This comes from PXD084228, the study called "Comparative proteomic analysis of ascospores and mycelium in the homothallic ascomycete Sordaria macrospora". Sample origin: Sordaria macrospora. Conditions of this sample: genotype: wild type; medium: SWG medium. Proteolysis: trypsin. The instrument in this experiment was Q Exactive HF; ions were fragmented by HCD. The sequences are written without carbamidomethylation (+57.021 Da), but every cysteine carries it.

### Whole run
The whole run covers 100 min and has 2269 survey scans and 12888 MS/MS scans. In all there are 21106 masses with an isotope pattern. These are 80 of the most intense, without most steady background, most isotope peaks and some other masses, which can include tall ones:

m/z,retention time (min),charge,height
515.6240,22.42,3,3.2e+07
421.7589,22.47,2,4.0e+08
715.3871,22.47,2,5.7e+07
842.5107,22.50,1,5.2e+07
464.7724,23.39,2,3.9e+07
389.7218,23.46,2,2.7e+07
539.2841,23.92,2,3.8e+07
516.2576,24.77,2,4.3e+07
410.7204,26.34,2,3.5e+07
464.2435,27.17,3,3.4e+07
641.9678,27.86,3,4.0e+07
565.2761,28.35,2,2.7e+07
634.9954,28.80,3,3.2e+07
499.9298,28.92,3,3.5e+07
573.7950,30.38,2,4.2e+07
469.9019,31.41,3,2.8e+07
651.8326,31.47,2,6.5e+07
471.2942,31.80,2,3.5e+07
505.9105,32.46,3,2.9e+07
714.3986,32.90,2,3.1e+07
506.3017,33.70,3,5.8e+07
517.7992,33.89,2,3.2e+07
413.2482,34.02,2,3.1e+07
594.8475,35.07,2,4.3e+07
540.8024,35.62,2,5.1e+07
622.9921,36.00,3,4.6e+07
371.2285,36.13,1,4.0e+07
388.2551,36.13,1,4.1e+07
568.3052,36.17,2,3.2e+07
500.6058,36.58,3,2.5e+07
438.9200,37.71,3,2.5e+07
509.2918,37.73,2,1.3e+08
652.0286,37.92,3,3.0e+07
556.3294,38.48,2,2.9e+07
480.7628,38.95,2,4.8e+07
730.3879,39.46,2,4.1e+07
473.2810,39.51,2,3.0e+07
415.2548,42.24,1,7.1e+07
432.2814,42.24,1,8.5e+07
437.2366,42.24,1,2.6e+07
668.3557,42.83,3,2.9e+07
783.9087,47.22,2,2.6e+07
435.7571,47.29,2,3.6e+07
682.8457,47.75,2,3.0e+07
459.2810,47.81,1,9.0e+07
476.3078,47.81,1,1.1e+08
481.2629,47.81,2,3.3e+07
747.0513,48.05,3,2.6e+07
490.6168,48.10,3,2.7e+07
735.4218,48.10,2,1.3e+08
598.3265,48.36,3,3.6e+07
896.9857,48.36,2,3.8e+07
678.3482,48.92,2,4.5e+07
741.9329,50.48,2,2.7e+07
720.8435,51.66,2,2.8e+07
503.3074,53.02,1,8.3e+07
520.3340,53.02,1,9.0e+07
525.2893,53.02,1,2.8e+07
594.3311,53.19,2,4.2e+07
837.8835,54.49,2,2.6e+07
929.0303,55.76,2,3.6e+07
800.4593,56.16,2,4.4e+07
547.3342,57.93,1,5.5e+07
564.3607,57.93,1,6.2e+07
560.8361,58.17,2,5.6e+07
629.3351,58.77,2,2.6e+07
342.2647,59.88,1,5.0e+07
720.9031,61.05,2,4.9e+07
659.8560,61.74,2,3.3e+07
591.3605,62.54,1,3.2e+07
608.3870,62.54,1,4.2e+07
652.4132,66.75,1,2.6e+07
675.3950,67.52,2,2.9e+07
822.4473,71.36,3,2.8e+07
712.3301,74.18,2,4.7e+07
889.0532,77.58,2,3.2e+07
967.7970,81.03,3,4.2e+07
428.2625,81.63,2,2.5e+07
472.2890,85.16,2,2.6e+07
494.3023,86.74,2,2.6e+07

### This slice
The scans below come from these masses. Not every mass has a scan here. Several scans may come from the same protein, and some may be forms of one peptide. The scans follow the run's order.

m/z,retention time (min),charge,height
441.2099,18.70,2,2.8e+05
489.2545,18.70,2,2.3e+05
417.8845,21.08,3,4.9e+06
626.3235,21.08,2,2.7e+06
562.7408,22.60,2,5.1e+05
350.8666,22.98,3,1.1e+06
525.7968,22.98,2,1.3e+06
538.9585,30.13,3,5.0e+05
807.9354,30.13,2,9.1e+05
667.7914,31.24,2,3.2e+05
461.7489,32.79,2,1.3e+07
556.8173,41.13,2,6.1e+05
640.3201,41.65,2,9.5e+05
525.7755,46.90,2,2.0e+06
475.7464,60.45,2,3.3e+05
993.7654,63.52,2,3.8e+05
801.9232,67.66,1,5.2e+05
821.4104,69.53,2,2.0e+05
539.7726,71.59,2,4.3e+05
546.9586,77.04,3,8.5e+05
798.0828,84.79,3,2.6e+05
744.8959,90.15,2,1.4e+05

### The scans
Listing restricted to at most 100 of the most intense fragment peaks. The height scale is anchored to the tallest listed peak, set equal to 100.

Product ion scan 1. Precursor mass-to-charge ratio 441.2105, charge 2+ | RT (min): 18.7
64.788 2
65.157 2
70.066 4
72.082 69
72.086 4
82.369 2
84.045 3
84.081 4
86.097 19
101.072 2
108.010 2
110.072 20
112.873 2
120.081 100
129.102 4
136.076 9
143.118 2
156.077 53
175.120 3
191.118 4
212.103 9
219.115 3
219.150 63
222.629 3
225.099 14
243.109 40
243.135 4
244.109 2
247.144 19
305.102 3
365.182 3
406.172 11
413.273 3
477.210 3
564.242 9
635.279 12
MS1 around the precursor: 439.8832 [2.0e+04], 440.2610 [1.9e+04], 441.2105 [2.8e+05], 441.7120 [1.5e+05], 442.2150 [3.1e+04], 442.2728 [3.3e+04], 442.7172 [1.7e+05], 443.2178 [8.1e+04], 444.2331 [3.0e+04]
Shortlist:
- VFASAYSH 99%
Ions assigned: V immonium at 72.082, H immonium at 110.072, F immonium at 120.081, Y immonium at 136.076, y1 at 156.077, internal FA-CO at 191.118, internal FA at 219.115, a2 at 219.150, y2-H2O at 225.099, y2 at 243.109, b2 at 247.144, y3 at 406.172, y4 at 477.210, y5 at 564.242, y6 at 635.279

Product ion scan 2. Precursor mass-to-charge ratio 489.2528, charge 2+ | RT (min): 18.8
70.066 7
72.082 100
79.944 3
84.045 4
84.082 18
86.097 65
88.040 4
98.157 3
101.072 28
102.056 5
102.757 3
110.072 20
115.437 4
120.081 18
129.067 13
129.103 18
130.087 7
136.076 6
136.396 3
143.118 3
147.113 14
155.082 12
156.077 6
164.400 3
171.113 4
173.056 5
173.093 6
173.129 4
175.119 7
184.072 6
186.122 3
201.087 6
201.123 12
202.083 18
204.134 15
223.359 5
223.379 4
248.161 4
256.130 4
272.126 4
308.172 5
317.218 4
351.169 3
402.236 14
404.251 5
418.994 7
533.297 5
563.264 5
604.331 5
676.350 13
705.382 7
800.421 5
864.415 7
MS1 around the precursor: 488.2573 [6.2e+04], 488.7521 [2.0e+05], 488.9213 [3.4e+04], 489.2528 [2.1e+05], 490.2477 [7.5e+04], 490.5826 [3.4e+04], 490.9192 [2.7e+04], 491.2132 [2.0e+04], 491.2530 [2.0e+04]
Shortlist:
- DGVTAESLGK at M+1 99%
Ions assigned: V immonium at 72.082, E-H2O immonium at 84.045, K-NH3 immonium at 84.082, L/I immonium at 86.097, a1 at 88.040, E immonium at 102.056, y1-H2O at 129.103, y1-NH3 at 130.087, internal LG-CO at 143.118, y1 at 147.113, internal TA-H2O at 155.082, internal LG at 171.113, b2 at 173.056, internal TA at 173.093, internal VT-CO at 173.129, y2-H2O at 186.122, internal AE at 201.087, internal VT at 201.123, y2 at 204.134, b3 at 272.126, y3 at 317.218, y4 at 404.251, y5 at 533.297, y6 at 604.331, y7 at 705.382

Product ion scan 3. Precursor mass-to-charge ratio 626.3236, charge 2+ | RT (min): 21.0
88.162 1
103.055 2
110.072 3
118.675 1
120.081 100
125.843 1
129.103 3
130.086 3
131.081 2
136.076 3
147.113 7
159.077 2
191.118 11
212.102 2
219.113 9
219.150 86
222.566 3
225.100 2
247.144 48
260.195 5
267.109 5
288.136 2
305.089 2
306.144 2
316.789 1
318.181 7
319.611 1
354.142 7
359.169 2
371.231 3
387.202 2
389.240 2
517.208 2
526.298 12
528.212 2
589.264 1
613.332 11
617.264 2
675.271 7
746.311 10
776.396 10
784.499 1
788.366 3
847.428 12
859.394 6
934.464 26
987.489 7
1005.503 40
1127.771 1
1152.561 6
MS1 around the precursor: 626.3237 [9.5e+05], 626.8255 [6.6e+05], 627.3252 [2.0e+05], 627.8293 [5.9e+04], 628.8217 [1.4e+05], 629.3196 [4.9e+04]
Relative to scan 1, the neutral mass is about 370.23 Da heavier. Recurring here: that scan's b2. Moved by the same mass: that scan's y1 to 526.298 (y4 here), y2 to 613.332 (y5 here), y3 to 776.396 (y6 here), y4 to 847.428 (y7 here), y5 to 934.464 (y8 here).
Shortlist:
- VFASAYSHELK 99%
Ions assigned: H immonium at 110.072, F immonium at 120.081, y1-H2O at 129.103, y1-NH3 at 130.086, internal AS-CO at 131.081, Y immonium at 136.076, y1 at 147.113, internal AS at 159.077, internal FA-CO at 191.118, internal FA at 219.113, a2 at 219.150, internal SH at 225.100, b2 at 247.144, y2 at 260.195, internal HE at 267.109, internal FAS-H2O at 288.136, internal FAS at 306.144, b3 at 318.181, internal SHE at 354.142, y3-H2O at 371.231, b4-H2O at 387.202, y3 at 389.240, internal YSHE at 517.208, y4 at 526.298, y5 at 613.332, y6 at 776.396, y7 at 847.428, y8 at 934.464, y9-H2O at 987.489, y9 at 1005.503, y10 at 1152.561

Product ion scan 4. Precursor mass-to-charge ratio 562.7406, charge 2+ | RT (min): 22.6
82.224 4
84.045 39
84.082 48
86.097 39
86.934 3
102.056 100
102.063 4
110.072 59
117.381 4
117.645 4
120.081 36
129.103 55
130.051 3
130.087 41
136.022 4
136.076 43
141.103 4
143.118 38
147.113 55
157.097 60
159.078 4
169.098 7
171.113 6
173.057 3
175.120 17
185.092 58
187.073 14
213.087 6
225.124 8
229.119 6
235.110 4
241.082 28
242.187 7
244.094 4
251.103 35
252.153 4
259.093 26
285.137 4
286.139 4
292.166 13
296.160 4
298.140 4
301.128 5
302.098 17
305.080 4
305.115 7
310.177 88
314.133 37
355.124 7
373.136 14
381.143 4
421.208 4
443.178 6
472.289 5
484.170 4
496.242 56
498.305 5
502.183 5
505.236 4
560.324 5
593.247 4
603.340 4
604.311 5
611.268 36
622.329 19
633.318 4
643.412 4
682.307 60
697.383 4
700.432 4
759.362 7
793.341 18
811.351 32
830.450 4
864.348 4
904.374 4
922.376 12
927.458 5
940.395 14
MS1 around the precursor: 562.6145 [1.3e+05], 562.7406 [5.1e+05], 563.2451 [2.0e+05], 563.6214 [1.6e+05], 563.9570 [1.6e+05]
Shortlist:
- (+27.99)-GVEEADGEYK 90%
Ions assigned: E-H2O immonium at 84.045, K-NH3 immonium at 84.082, E immonium at 102.056, y1-H2O at 129.103, y1-NH3 at 130.087, Y immonium at 136.076, y1 at 147.113, a2 at 157.097, internal AD-CO at 159.078, internal DG at 173.057, b2 at 185.092, internal AD at 187.073, internal VE at 229.119, internal EE-H2O at 241.082, internal ADG at 244.094, internal EE at 259.093, a3 at 286.139, y2-H2O at 292.166, internal DGE at 302.098, y2 at 310.177, b3 at 314.133, internal EADG at 373.136, y3-H2O at 421.208, b4 at 443.178, y4 at 496.242, y5 at 611.268, y6 at 682.307, y7-H2O at 793.341, y7 at 811.351, y8-H2O at 922.376, y8 at 940.395

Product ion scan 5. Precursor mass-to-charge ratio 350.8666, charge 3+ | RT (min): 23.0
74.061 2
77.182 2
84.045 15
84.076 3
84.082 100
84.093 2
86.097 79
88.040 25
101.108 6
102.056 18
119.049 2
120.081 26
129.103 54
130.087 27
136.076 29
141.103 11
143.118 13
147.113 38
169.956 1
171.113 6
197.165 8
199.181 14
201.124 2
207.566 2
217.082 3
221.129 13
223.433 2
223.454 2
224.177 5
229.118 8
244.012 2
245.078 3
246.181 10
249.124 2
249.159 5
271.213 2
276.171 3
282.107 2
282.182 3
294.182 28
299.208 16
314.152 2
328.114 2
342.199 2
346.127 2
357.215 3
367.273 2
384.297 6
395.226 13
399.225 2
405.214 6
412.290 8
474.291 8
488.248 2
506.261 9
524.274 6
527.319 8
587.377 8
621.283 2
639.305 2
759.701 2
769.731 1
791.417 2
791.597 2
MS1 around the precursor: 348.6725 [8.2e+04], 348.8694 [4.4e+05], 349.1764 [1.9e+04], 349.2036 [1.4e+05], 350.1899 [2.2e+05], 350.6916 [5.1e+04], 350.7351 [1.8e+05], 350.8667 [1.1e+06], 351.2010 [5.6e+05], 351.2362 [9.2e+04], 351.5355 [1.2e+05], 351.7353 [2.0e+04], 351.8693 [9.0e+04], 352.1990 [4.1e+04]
Shortlist:
- KLGLDETFK 99%
Ions assigned: y1^2 at 74.061, E-H2O immonium at 84.045, K-NH3 immonium at 84.082, L/I immonium at 86.097, D immonium at 88.040, a1 at 101.108, E immonium at 102.056, F immonium at 120.081, y1-H2O at 129.103, y1-NH3 at 130.087, b3-H2O^2 at 141.103, internal LG-CO at 143.118, y1 at 147.113, internal LG at 171.113, internal LD-CO at 201.124, internal DE-CO at 217.082, internal TF-CO at 221.129, b2-H2O at 224.177, internal LD at 229.118, internal DE at 245.078, internal TF at 249.124, a3 at 271.213, y2-H2O at 276.171, b3-NH3 at 282.182, y2 at 294.182, b3 at 299.208, internal DET-H2O at 328.114, internal DET at 346.127, a4 at 384.297, y3 at 395.226, internal LGLD at 399.225, b4 at 412.290, y4-H2O at 506.261, y4 at 524.274, b5 at 527.319, y5-H2O at 621.283, y5 at 639.305

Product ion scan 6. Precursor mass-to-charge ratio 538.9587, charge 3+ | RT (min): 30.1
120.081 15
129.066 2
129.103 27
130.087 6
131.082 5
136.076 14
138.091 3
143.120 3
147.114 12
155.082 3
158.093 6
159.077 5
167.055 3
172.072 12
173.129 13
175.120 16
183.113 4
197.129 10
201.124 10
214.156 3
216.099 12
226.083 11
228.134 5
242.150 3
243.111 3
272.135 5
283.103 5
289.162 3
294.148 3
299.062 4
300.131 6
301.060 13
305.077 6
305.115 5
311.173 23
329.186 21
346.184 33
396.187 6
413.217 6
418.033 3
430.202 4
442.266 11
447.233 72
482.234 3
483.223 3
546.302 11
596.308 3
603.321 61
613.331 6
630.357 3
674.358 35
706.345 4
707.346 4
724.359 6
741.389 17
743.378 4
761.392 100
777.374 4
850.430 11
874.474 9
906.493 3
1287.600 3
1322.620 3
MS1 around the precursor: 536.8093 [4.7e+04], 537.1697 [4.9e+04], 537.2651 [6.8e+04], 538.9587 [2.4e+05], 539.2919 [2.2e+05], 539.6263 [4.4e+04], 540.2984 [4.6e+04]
Shortlist:
- LSQIGNQISAGVTGGGR 99%
Ions assigned: internal AG at 129.066, internal SA-CO at 131.082, y1-NH3 at 158.093, internal SA at 159.077, internal GN at 172.072, a2 at 173.129, y1 at 175.120, b2-H2O at 183.113, b2 at 201.124, internal QI-CO at 214.156, internal SQ at 216.099, internal AGV at 228.134, internal QI at 242.150, internal NQ at 243.111, y3-NH3 at 272.135, y3 at 289.162, internal GNQ at 300.131, b3-H2O at 311.173, b3 at 329.186, y4 at 346.184, internal QIGN at 413.217, y5-NH3 at 430.202, b4 at 442.266, y5 at 447.233, y6 at 546.302, b6-NH3 at 596.308, y7 at 603.321, b6 at 613.331, y8 at 674.358, b7-NH3 at 724.359, b7 at 741.389, y9-H2O at 743.378, y9 at 761.392, y10 at 874.474

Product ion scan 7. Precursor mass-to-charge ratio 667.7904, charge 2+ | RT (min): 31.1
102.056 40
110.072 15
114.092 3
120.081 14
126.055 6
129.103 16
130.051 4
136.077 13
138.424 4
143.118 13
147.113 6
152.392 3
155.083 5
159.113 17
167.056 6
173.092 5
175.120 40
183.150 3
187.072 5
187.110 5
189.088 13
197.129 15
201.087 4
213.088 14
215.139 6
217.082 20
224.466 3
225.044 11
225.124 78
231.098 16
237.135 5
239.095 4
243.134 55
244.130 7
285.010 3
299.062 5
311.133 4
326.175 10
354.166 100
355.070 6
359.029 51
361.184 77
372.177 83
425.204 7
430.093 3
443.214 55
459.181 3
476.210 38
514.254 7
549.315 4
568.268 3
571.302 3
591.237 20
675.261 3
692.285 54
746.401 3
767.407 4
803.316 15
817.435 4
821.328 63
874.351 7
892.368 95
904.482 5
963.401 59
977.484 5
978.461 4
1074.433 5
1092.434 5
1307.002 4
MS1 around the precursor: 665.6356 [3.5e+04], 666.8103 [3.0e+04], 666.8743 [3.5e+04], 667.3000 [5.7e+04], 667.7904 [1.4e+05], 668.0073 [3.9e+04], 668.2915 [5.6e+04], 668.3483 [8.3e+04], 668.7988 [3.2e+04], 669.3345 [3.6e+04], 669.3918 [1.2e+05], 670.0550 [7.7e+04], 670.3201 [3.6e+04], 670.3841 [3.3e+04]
Shortlist:
- (+27.99)-LTEAAETDDGER 90%
Ions assigned: E immonium at 102.056, a1 at 114.092, internal EA-CO at 173.092, y1 at 175.120, internal GE at 187.072, internal TD-CO at 189.088, internal EA at 201.087, internal TE-H2O at 213.088, a2 at 215.139, internal TD at 217.082, b2-H2O at 225.124, internal TE at 231.098, b2 at 243.134, b3-H2O at 354.166, y3 at 361.184, b3 at 372.177, b4-H2O at 425.204, b4 at 443.214, y4-NH3 at 459.181, y4 at 476.210, b5 at 514.254, y5 at 591.237, y6-NH3 at 675.261, y6 at 692.285, y7-H2O at 803.316, y7 at 821.328, y8-H2O at 874.351, y8 at 892.368, y9 at 963.401, y10-H2O at 1074.433

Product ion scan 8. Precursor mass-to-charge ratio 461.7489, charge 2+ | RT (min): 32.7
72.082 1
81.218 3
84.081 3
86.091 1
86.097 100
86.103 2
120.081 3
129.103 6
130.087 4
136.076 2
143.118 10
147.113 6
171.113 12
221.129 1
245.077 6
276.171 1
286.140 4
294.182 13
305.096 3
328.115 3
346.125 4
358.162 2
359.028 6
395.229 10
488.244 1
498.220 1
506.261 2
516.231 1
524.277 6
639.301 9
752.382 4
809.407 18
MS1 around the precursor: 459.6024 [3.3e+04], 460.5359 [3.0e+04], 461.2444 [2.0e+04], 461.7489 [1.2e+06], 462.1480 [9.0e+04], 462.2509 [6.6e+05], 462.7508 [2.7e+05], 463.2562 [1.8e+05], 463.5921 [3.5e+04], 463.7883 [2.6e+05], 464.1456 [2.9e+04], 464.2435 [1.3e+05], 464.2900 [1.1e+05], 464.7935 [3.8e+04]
Relative to scan 5, the neutral mass is about 128.09 Da lighter. Recurring here: that scan's y1, y2, y3, y4 and y5. Moved by the same mass: that scan's b3 to 171.113 (b2 here).
Shortlist:
- LGLDETFK 99%
Ions assigned: K-NH3 immonium at 84.081, L/I immonium at 86.097, F immonium at 120.081, y1-H2O at 129.103, y1-NH3 at 130.087, a2 at 143.118, y1 at 147.113, b2 at 171.113, internal DE at 245.077, y2-H2O at 276.171, internal GLD at 286.140, y2 at 294.182, internal DET-H2O at 328.115, internal DET at 346.125, internal LDE at 358.162, y3 at 395.229, y4-H2O at 506.261, y4 at 524.277, y5 at 639.301, y6 at 752.382, y7 at 809.407

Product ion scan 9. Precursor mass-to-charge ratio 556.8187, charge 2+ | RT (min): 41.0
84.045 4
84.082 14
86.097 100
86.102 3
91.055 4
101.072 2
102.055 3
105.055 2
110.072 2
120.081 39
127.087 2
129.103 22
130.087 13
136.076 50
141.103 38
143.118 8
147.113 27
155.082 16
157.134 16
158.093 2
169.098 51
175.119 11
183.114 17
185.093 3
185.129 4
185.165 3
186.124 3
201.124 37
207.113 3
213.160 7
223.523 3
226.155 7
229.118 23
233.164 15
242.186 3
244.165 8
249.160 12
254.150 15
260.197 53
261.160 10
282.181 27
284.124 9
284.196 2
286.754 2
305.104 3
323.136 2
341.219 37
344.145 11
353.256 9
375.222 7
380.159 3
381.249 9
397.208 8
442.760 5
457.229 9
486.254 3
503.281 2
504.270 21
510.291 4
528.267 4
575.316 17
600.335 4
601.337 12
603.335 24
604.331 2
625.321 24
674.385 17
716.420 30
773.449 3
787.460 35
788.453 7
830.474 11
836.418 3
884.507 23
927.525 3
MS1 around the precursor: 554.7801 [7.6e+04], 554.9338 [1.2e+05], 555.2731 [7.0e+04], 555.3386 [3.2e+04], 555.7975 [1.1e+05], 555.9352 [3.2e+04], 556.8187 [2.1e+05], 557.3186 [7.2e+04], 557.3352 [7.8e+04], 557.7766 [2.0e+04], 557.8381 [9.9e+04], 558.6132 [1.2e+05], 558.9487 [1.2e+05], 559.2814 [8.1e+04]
Shortlist:
- IDPALVEDIK 99%
Ions assigned: E-H2O immonium at 84.045, K-NH3 immonium at 84.082, L/I immonium at 86.097, E immonium at 102.055, y1-H2O at 129.103, y1-NH3 at 130.087, y1 at 147.113, a2 at 201.124, b2 at 229.118, y2-H2O at 242.186, y2 at 260.197, internal PAL at 282.181, internal DPA at 284.124, internal ALV at 284.196, internal VED at 344.145, y3 at 375.222, internal PALV at 381.249, b4 at 397.208, y8^2 at 442.760, internal LVED at 457.229, y4-H2O at 486.254, y4 at 504.270, b5 at 510.291, y5 at 603.335, internal PALVED at 625.321, y6 at 716.420, y7 at 787.460, y8 at 884.507

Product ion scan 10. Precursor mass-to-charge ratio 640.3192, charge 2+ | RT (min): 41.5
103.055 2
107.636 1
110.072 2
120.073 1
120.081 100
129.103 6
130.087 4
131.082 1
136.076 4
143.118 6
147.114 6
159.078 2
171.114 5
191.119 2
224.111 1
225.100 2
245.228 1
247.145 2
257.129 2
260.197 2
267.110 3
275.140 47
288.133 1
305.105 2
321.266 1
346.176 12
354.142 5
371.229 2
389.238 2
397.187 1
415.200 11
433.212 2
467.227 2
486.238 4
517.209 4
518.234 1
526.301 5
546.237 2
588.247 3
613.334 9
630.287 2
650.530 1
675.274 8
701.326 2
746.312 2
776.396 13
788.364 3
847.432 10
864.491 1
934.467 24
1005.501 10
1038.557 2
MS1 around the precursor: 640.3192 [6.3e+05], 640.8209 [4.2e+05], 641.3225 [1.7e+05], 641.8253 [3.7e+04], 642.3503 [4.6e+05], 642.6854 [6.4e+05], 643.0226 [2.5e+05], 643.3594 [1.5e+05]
Against scan 3, the neutral mass is about 27.99 Da heavier. The peaks in common include that scan's y2, y3, y4, y5, y6, y7, y8 and y9. Moved by the same mass: that scan's b2 to 275.140, b3 to 346.176.
Shortlist:
- (+27.99)-VFASAYSHELK 90%
Ions assigned: H immonium at 110.072, F immonium at 120.081, y1-H2O at 129.103, y1-NH3 at 130.087, internal AS-CO at 131.082, Y immonium at 136.076, y1 at 147.114, internal AS at 159.078, internal SH at 225.100, a2 at 247.145, b2-H2O at 257.129, y2 at 260.197, internal HE at 267.110, b2 at 275.140, b3 at 346.176, internal SHE at 354.142, y3-H2O at 371.229, y3 at 389.238, b4-H2O at 415.200, b4 at 433.212, internal SHEL at 467.227, b5-H2O at 486.238, internal YSHE at 517.209, y4 at 526.301, y5 at 613.334, y6 at 776.396, y7 at 847.432, y8 at 934.467, y9 at 1005.501

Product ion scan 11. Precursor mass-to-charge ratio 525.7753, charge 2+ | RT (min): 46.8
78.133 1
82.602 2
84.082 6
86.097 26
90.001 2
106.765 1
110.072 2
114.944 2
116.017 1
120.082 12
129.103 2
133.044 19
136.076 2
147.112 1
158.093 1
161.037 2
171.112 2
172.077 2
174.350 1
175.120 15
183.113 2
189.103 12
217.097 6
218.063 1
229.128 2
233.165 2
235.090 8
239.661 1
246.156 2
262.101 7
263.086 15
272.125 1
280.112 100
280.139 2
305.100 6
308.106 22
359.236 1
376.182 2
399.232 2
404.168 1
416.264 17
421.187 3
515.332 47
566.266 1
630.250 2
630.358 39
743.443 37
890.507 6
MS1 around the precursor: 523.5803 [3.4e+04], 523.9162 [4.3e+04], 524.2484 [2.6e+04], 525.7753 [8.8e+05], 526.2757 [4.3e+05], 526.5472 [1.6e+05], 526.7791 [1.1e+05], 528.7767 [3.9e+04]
Shortlist:
- CFLDVGLAR 99%
Ions assigned: L/I immonium at 86.097, F immonium at 120.082, a1 at 133.044, y1-NH3 at 158.093, internal GL at 171.112, y1 at 175.120, y2-NH3 at 229.128, y2 at 246.156, internal DVG at 272.125, a2 at 280.112, b2 at 308.106, y3 at 359.236, y4-NH3 at 399.232, y4 at 416.264, b3 at 421.187, y5 at 515.332, y6 at 630.358, y7 at 743.443, y8 at 890.507

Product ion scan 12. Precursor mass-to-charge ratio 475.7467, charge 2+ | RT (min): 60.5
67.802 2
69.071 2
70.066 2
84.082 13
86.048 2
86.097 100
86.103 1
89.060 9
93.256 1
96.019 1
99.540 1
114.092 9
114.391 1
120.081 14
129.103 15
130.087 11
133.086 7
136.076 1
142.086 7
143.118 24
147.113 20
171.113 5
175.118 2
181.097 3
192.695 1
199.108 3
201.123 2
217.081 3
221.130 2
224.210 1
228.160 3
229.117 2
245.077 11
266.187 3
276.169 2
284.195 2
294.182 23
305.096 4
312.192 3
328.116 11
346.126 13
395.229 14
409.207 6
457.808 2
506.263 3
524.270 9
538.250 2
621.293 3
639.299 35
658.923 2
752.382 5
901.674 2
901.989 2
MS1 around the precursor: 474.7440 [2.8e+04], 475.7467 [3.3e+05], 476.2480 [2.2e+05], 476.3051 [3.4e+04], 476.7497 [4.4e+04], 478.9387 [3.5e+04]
Compared with scan 8, the neutral mass is about 28.00 Da heavier. Recurring here: scan 8's y1, y2, y3, y4, y5 and y6. Shifted by that mass: that scan's b2 to 199.108.
Shortlist:
- (+27.99)-LGLDETFK 85%
Ions assigned: K-NH3 immonium at 84.082, L/I immonium at 86.097, a1 at 114.092, F immonium at 120.081, y1-H2O at 129.103, y1-NH3 at 130.087, b1 at 142.086, y1 at 147.113, a2 at 171.113, b2-H2O at 181.097, b2 at 199.108, internal LD-CO at 201.123, internal DE-CO at 217.081, internal LD at 229.117, internal DE at 245.077, y2-H2O at 276.169, a3 at 284.195, y2 at 294.182, b3 at 312.192, internal DET-H2O at 328.116, internal DET at 346.126, y3 at 395.229, b4-H2O at 409.207, y4-H2O at 506.263, y4 at 524.270, b5-H2O at 538.250, y5-H2O at 621.293, y5 at 639.299, y6 at 752.382

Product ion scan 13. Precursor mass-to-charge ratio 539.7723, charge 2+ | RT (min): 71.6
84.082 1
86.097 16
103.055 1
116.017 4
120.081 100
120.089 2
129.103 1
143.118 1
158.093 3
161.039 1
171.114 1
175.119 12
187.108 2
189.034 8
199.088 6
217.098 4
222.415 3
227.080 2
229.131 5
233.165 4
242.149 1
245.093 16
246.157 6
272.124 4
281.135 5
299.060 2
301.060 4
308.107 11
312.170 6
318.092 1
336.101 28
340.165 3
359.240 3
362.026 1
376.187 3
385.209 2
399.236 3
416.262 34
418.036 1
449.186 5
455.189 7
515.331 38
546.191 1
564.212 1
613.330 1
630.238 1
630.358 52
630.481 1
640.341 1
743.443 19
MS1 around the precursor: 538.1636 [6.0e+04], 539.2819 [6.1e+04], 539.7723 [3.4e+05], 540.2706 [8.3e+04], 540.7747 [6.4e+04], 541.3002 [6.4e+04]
Compared with scan 11, the neutral mass is about 27.99 Da heavier. Shared peaks include that scan's y1, y2, y3, y4, y5, y6 and y7. Shifted by that mass: that scan's b2 to 336.101, b3 to 449.186.
Shortlist:
- (+27.99)-CFLDVGLAR 90%
Ions assigned: L/I immonium at 86.097, F immonium at 120.081, internal GL-CO at 143.118, y1-NH3 at 158.093, a1 at 161.039, internal GL at 171.114, y1 at 175.119, b1 at 189.034, y2-NH3 at 229.131, internal GLA at 242.149, y2 at 246.157, internal DVG at 272.124, a2 at 308.107, b2-H2O at 318.092, b2 at 336.101, y3 at 359.240, internal FLD at 376.187, internal LDVG at 385.209, y4-NH3 at 399.236, y4 at 416.262, b3 at 449.186, y5 at 515.331, b4 at 564.212, y6-NH3 at 613.330, y6 at 630.358, y7 at 743.443

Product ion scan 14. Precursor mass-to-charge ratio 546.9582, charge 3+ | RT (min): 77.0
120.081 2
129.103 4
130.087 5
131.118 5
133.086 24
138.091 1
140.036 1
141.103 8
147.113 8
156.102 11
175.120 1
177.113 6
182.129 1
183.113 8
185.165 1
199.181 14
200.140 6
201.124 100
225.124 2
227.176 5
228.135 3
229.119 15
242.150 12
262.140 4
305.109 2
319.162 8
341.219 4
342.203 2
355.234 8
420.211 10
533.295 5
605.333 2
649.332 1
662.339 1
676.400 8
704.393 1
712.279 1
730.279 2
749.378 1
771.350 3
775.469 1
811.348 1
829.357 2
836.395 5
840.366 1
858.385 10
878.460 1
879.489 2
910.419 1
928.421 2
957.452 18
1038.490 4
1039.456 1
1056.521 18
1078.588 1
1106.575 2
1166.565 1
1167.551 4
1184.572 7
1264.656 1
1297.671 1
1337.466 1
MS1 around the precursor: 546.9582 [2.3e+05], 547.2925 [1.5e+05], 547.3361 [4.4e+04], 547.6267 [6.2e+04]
Shortlist:
- DIILQVVSSEITGDK plus a sodium ion in place of a proton (+21.982 Da), site not determined 90%
Ions assigned: y1-H2O at 129.103, y1-NH3 at 130.087, y1 at 147.113, internal II-CO at 199.181, internal QV-CO at 200.140, a2 at 201.124, internal II at 227.176, internal QV at 228.135, b2 at 229.119, internal LQ at 242.150, y2 at 262.140, y3 at 319.162, internal LQV at 341.219, b3 at 342.203, internal ILQ at 355.234, y4 at 420.211, y5 at 533.295, y12^2 at 649.332, y7 at 771.350, y8-H2O at 840.366, y8 at 858.385, y9 at 957.452, y10 at 1056.521, b10 at 1106.575, y11-H2O at 1166.565, y11-NH3 at 1167.551, y11 at 1184.572, y12 at 1297.671

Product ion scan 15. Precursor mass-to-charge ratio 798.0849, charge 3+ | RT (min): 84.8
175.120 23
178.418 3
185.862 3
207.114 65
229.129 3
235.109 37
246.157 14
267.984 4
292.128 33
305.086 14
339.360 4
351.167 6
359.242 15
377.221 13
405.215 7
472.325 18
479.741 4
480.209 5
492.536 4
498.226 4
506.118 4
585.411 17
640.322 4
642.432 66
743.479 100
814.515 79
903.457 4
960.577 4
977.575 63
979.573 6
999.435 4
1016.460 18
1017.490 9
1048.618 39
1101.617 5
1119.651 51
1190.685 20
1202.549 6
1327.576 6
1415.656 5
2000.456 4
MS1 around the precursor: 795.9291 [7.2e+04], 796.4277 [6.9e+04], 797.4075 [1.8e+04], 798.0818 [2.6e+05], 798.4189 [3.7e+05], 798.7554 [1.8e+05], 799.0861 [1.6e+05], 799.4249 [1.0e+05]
Shortlist:
- AYGIEN(-17.03)GLTNWAAAYATGLLLAR 35%
- AYGIENGLTN(-17.03)WAAAYATGLLLAR 35%
The peaks do not settle the modification site.
Ions assigned, assuming the first: y1 at 175.120, a2 at 207.114, y2-NH3 at 229.129, b2 at 235.109, y2 at 246.157, b3 at 292.128, y3 at 359.242, a4 at 377.221, b4 at 405.215, y4 at 472.325, y5 at 585.411, y6 at 642.432, y7 at 743.479, y8 at 814.515, y9 at 977.575, b10-NH3 at 999.435, b10 at 1016.460, y10 at 1048.618, y11 at 1119.651, y12 at 1190.685, b11 at 1202.549, b13-NH3 at 1327.576, b14 at 1415.656

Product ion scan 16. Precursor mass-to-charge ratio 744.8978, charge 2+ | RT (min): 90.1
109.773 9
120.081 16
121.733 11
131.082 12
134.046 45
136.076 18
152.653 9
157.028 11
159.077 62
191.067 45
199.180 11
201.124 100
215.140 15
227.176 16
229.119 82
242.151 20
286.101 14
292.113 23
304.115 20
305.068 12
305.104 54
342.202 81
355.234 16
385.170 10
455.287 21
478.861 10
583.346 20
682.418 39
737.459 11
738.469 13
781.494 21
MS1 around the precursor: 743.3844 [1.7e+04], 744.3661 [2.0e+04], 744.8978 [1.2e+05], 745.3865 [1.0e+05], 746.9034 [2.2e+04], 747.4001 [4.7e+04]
Shortlist:
- DIILQVVSSEITGD 99%
Ions assigned: internal TG-CO at 131.082, y1 at 134.046, internal TG at 159.077, y2 at 191.067, internal II-CO at 199.180, a2 at 201.124, internal IT at 215.140, internal II at 227.176, b2 at 229.119, internal LQ at 242.151, y3 at 292.113, internal SSE at 304.115, b3 at 342.202, internal ILQ at 355.234, b4 at 455.287, b5 at 583.346, b6 at 682.418, b7 at 781.494

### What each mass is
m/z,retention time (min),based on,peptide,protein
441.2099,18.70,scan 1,VFASAYSH,Ribosomal protein L5 homologue (Q2WEJ8)
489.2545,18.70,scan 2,DGVTAESLGK at M+1,acetyl-CoA C-acyltransferase (A0A8S8ZM99)
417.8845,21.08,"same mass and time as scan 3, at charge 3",VFASAYSHELK,Ribosomal protein L5 homologue (Q2WEJ8)
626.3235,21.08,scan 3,VFASAYSHELK,Ribosomal protein L5 homologue (Q2WEJ8)
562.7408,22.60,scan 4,(+27.99)-GVEEADGEYK,Ribosomal protein L5 homologue (Q2WEJ8)
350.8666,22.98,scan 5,KLGLDETFK,Ribosomal protein L5 homologue (Q2WEJ8)
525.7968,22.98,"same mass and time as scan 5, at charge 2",KLGLDETFK,Ribosomal protein L5 homologue (Q2WEJ8)
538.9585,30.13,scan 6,LSQIGNQISAGVTGGGR,acetyl-CoA C-acyltransferase (A0A8S8ZM99)
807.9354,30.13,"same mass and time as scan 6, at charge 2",LSQIGNQISAGVTGGGR,acetyl-CoA C-acyltransferase (A0A8S8ZM99)
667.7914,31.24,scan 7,(+27.99)-LTEAAETDDGER,Ribosomal protein L5 homologue (Q2WEJ8)
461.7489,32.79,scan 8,LGLDETFK,Ribosomal protein L5 homologue (Q2WEJ8)
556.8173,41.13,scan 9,IDPALVEDIK,acetyl-CoA C-acyltransferase (A0A8S8ZM99)
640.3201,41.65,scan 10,(+27.99)-VFASAYSHELK,Ribosomal protein L5 homologue (Q2WEJ8)
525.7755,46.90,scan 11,CFLDVGLAR,Ribosomal protein L5 homologue (Q2WEJ8)
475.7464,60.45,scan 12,(+27.99)-LGLDETFK,Ribosomal protein L5 homologue (Q2WEJ8)
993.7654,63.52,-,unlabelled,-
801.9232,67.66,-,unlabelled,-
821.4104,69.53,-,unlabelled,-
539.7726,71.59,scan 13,(+27.99)-CFLDVGLAR,Ribosomal protein L5 homologue (Q2WEJ8)
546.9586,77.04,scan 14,"DIILQVVSSEITGDK plus a sodium ion in place of a proton (+21.982 Da), site not determined",Ribosomal protein L5 homologue (Q2WEJ8)
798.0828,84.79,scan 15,AYGIEN(-17.03)GLTNWAAAYATGLLLAR (only a guess),"Ribosomal protein L5 homologue (Q2WEJ8), if the peptide is right"
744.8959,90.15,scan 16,DIILQVVSSEITGD,Ribosomal protein L5 homologue (Q2WEJ8)

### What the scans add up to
- Scans 1, 3, 4, 5, 7, 8, 10, 11, 12, 13, 14 and 16: 9 peptides of Ribosomal protein L5 homologue (smu4331, Q2WEJ8). These scans cover residues 3-28, 56-86 and 91-99 of its 122 residues. Scan 15 may belong here too.
- Scans 2, 6 and 9: 3 peptides of acetyl-CoA C-acyltransferase (SMACR_03432, A0A8S8ZM99). These scans cover residues 7-23, 74-83 and 248-257 of its 419 residues.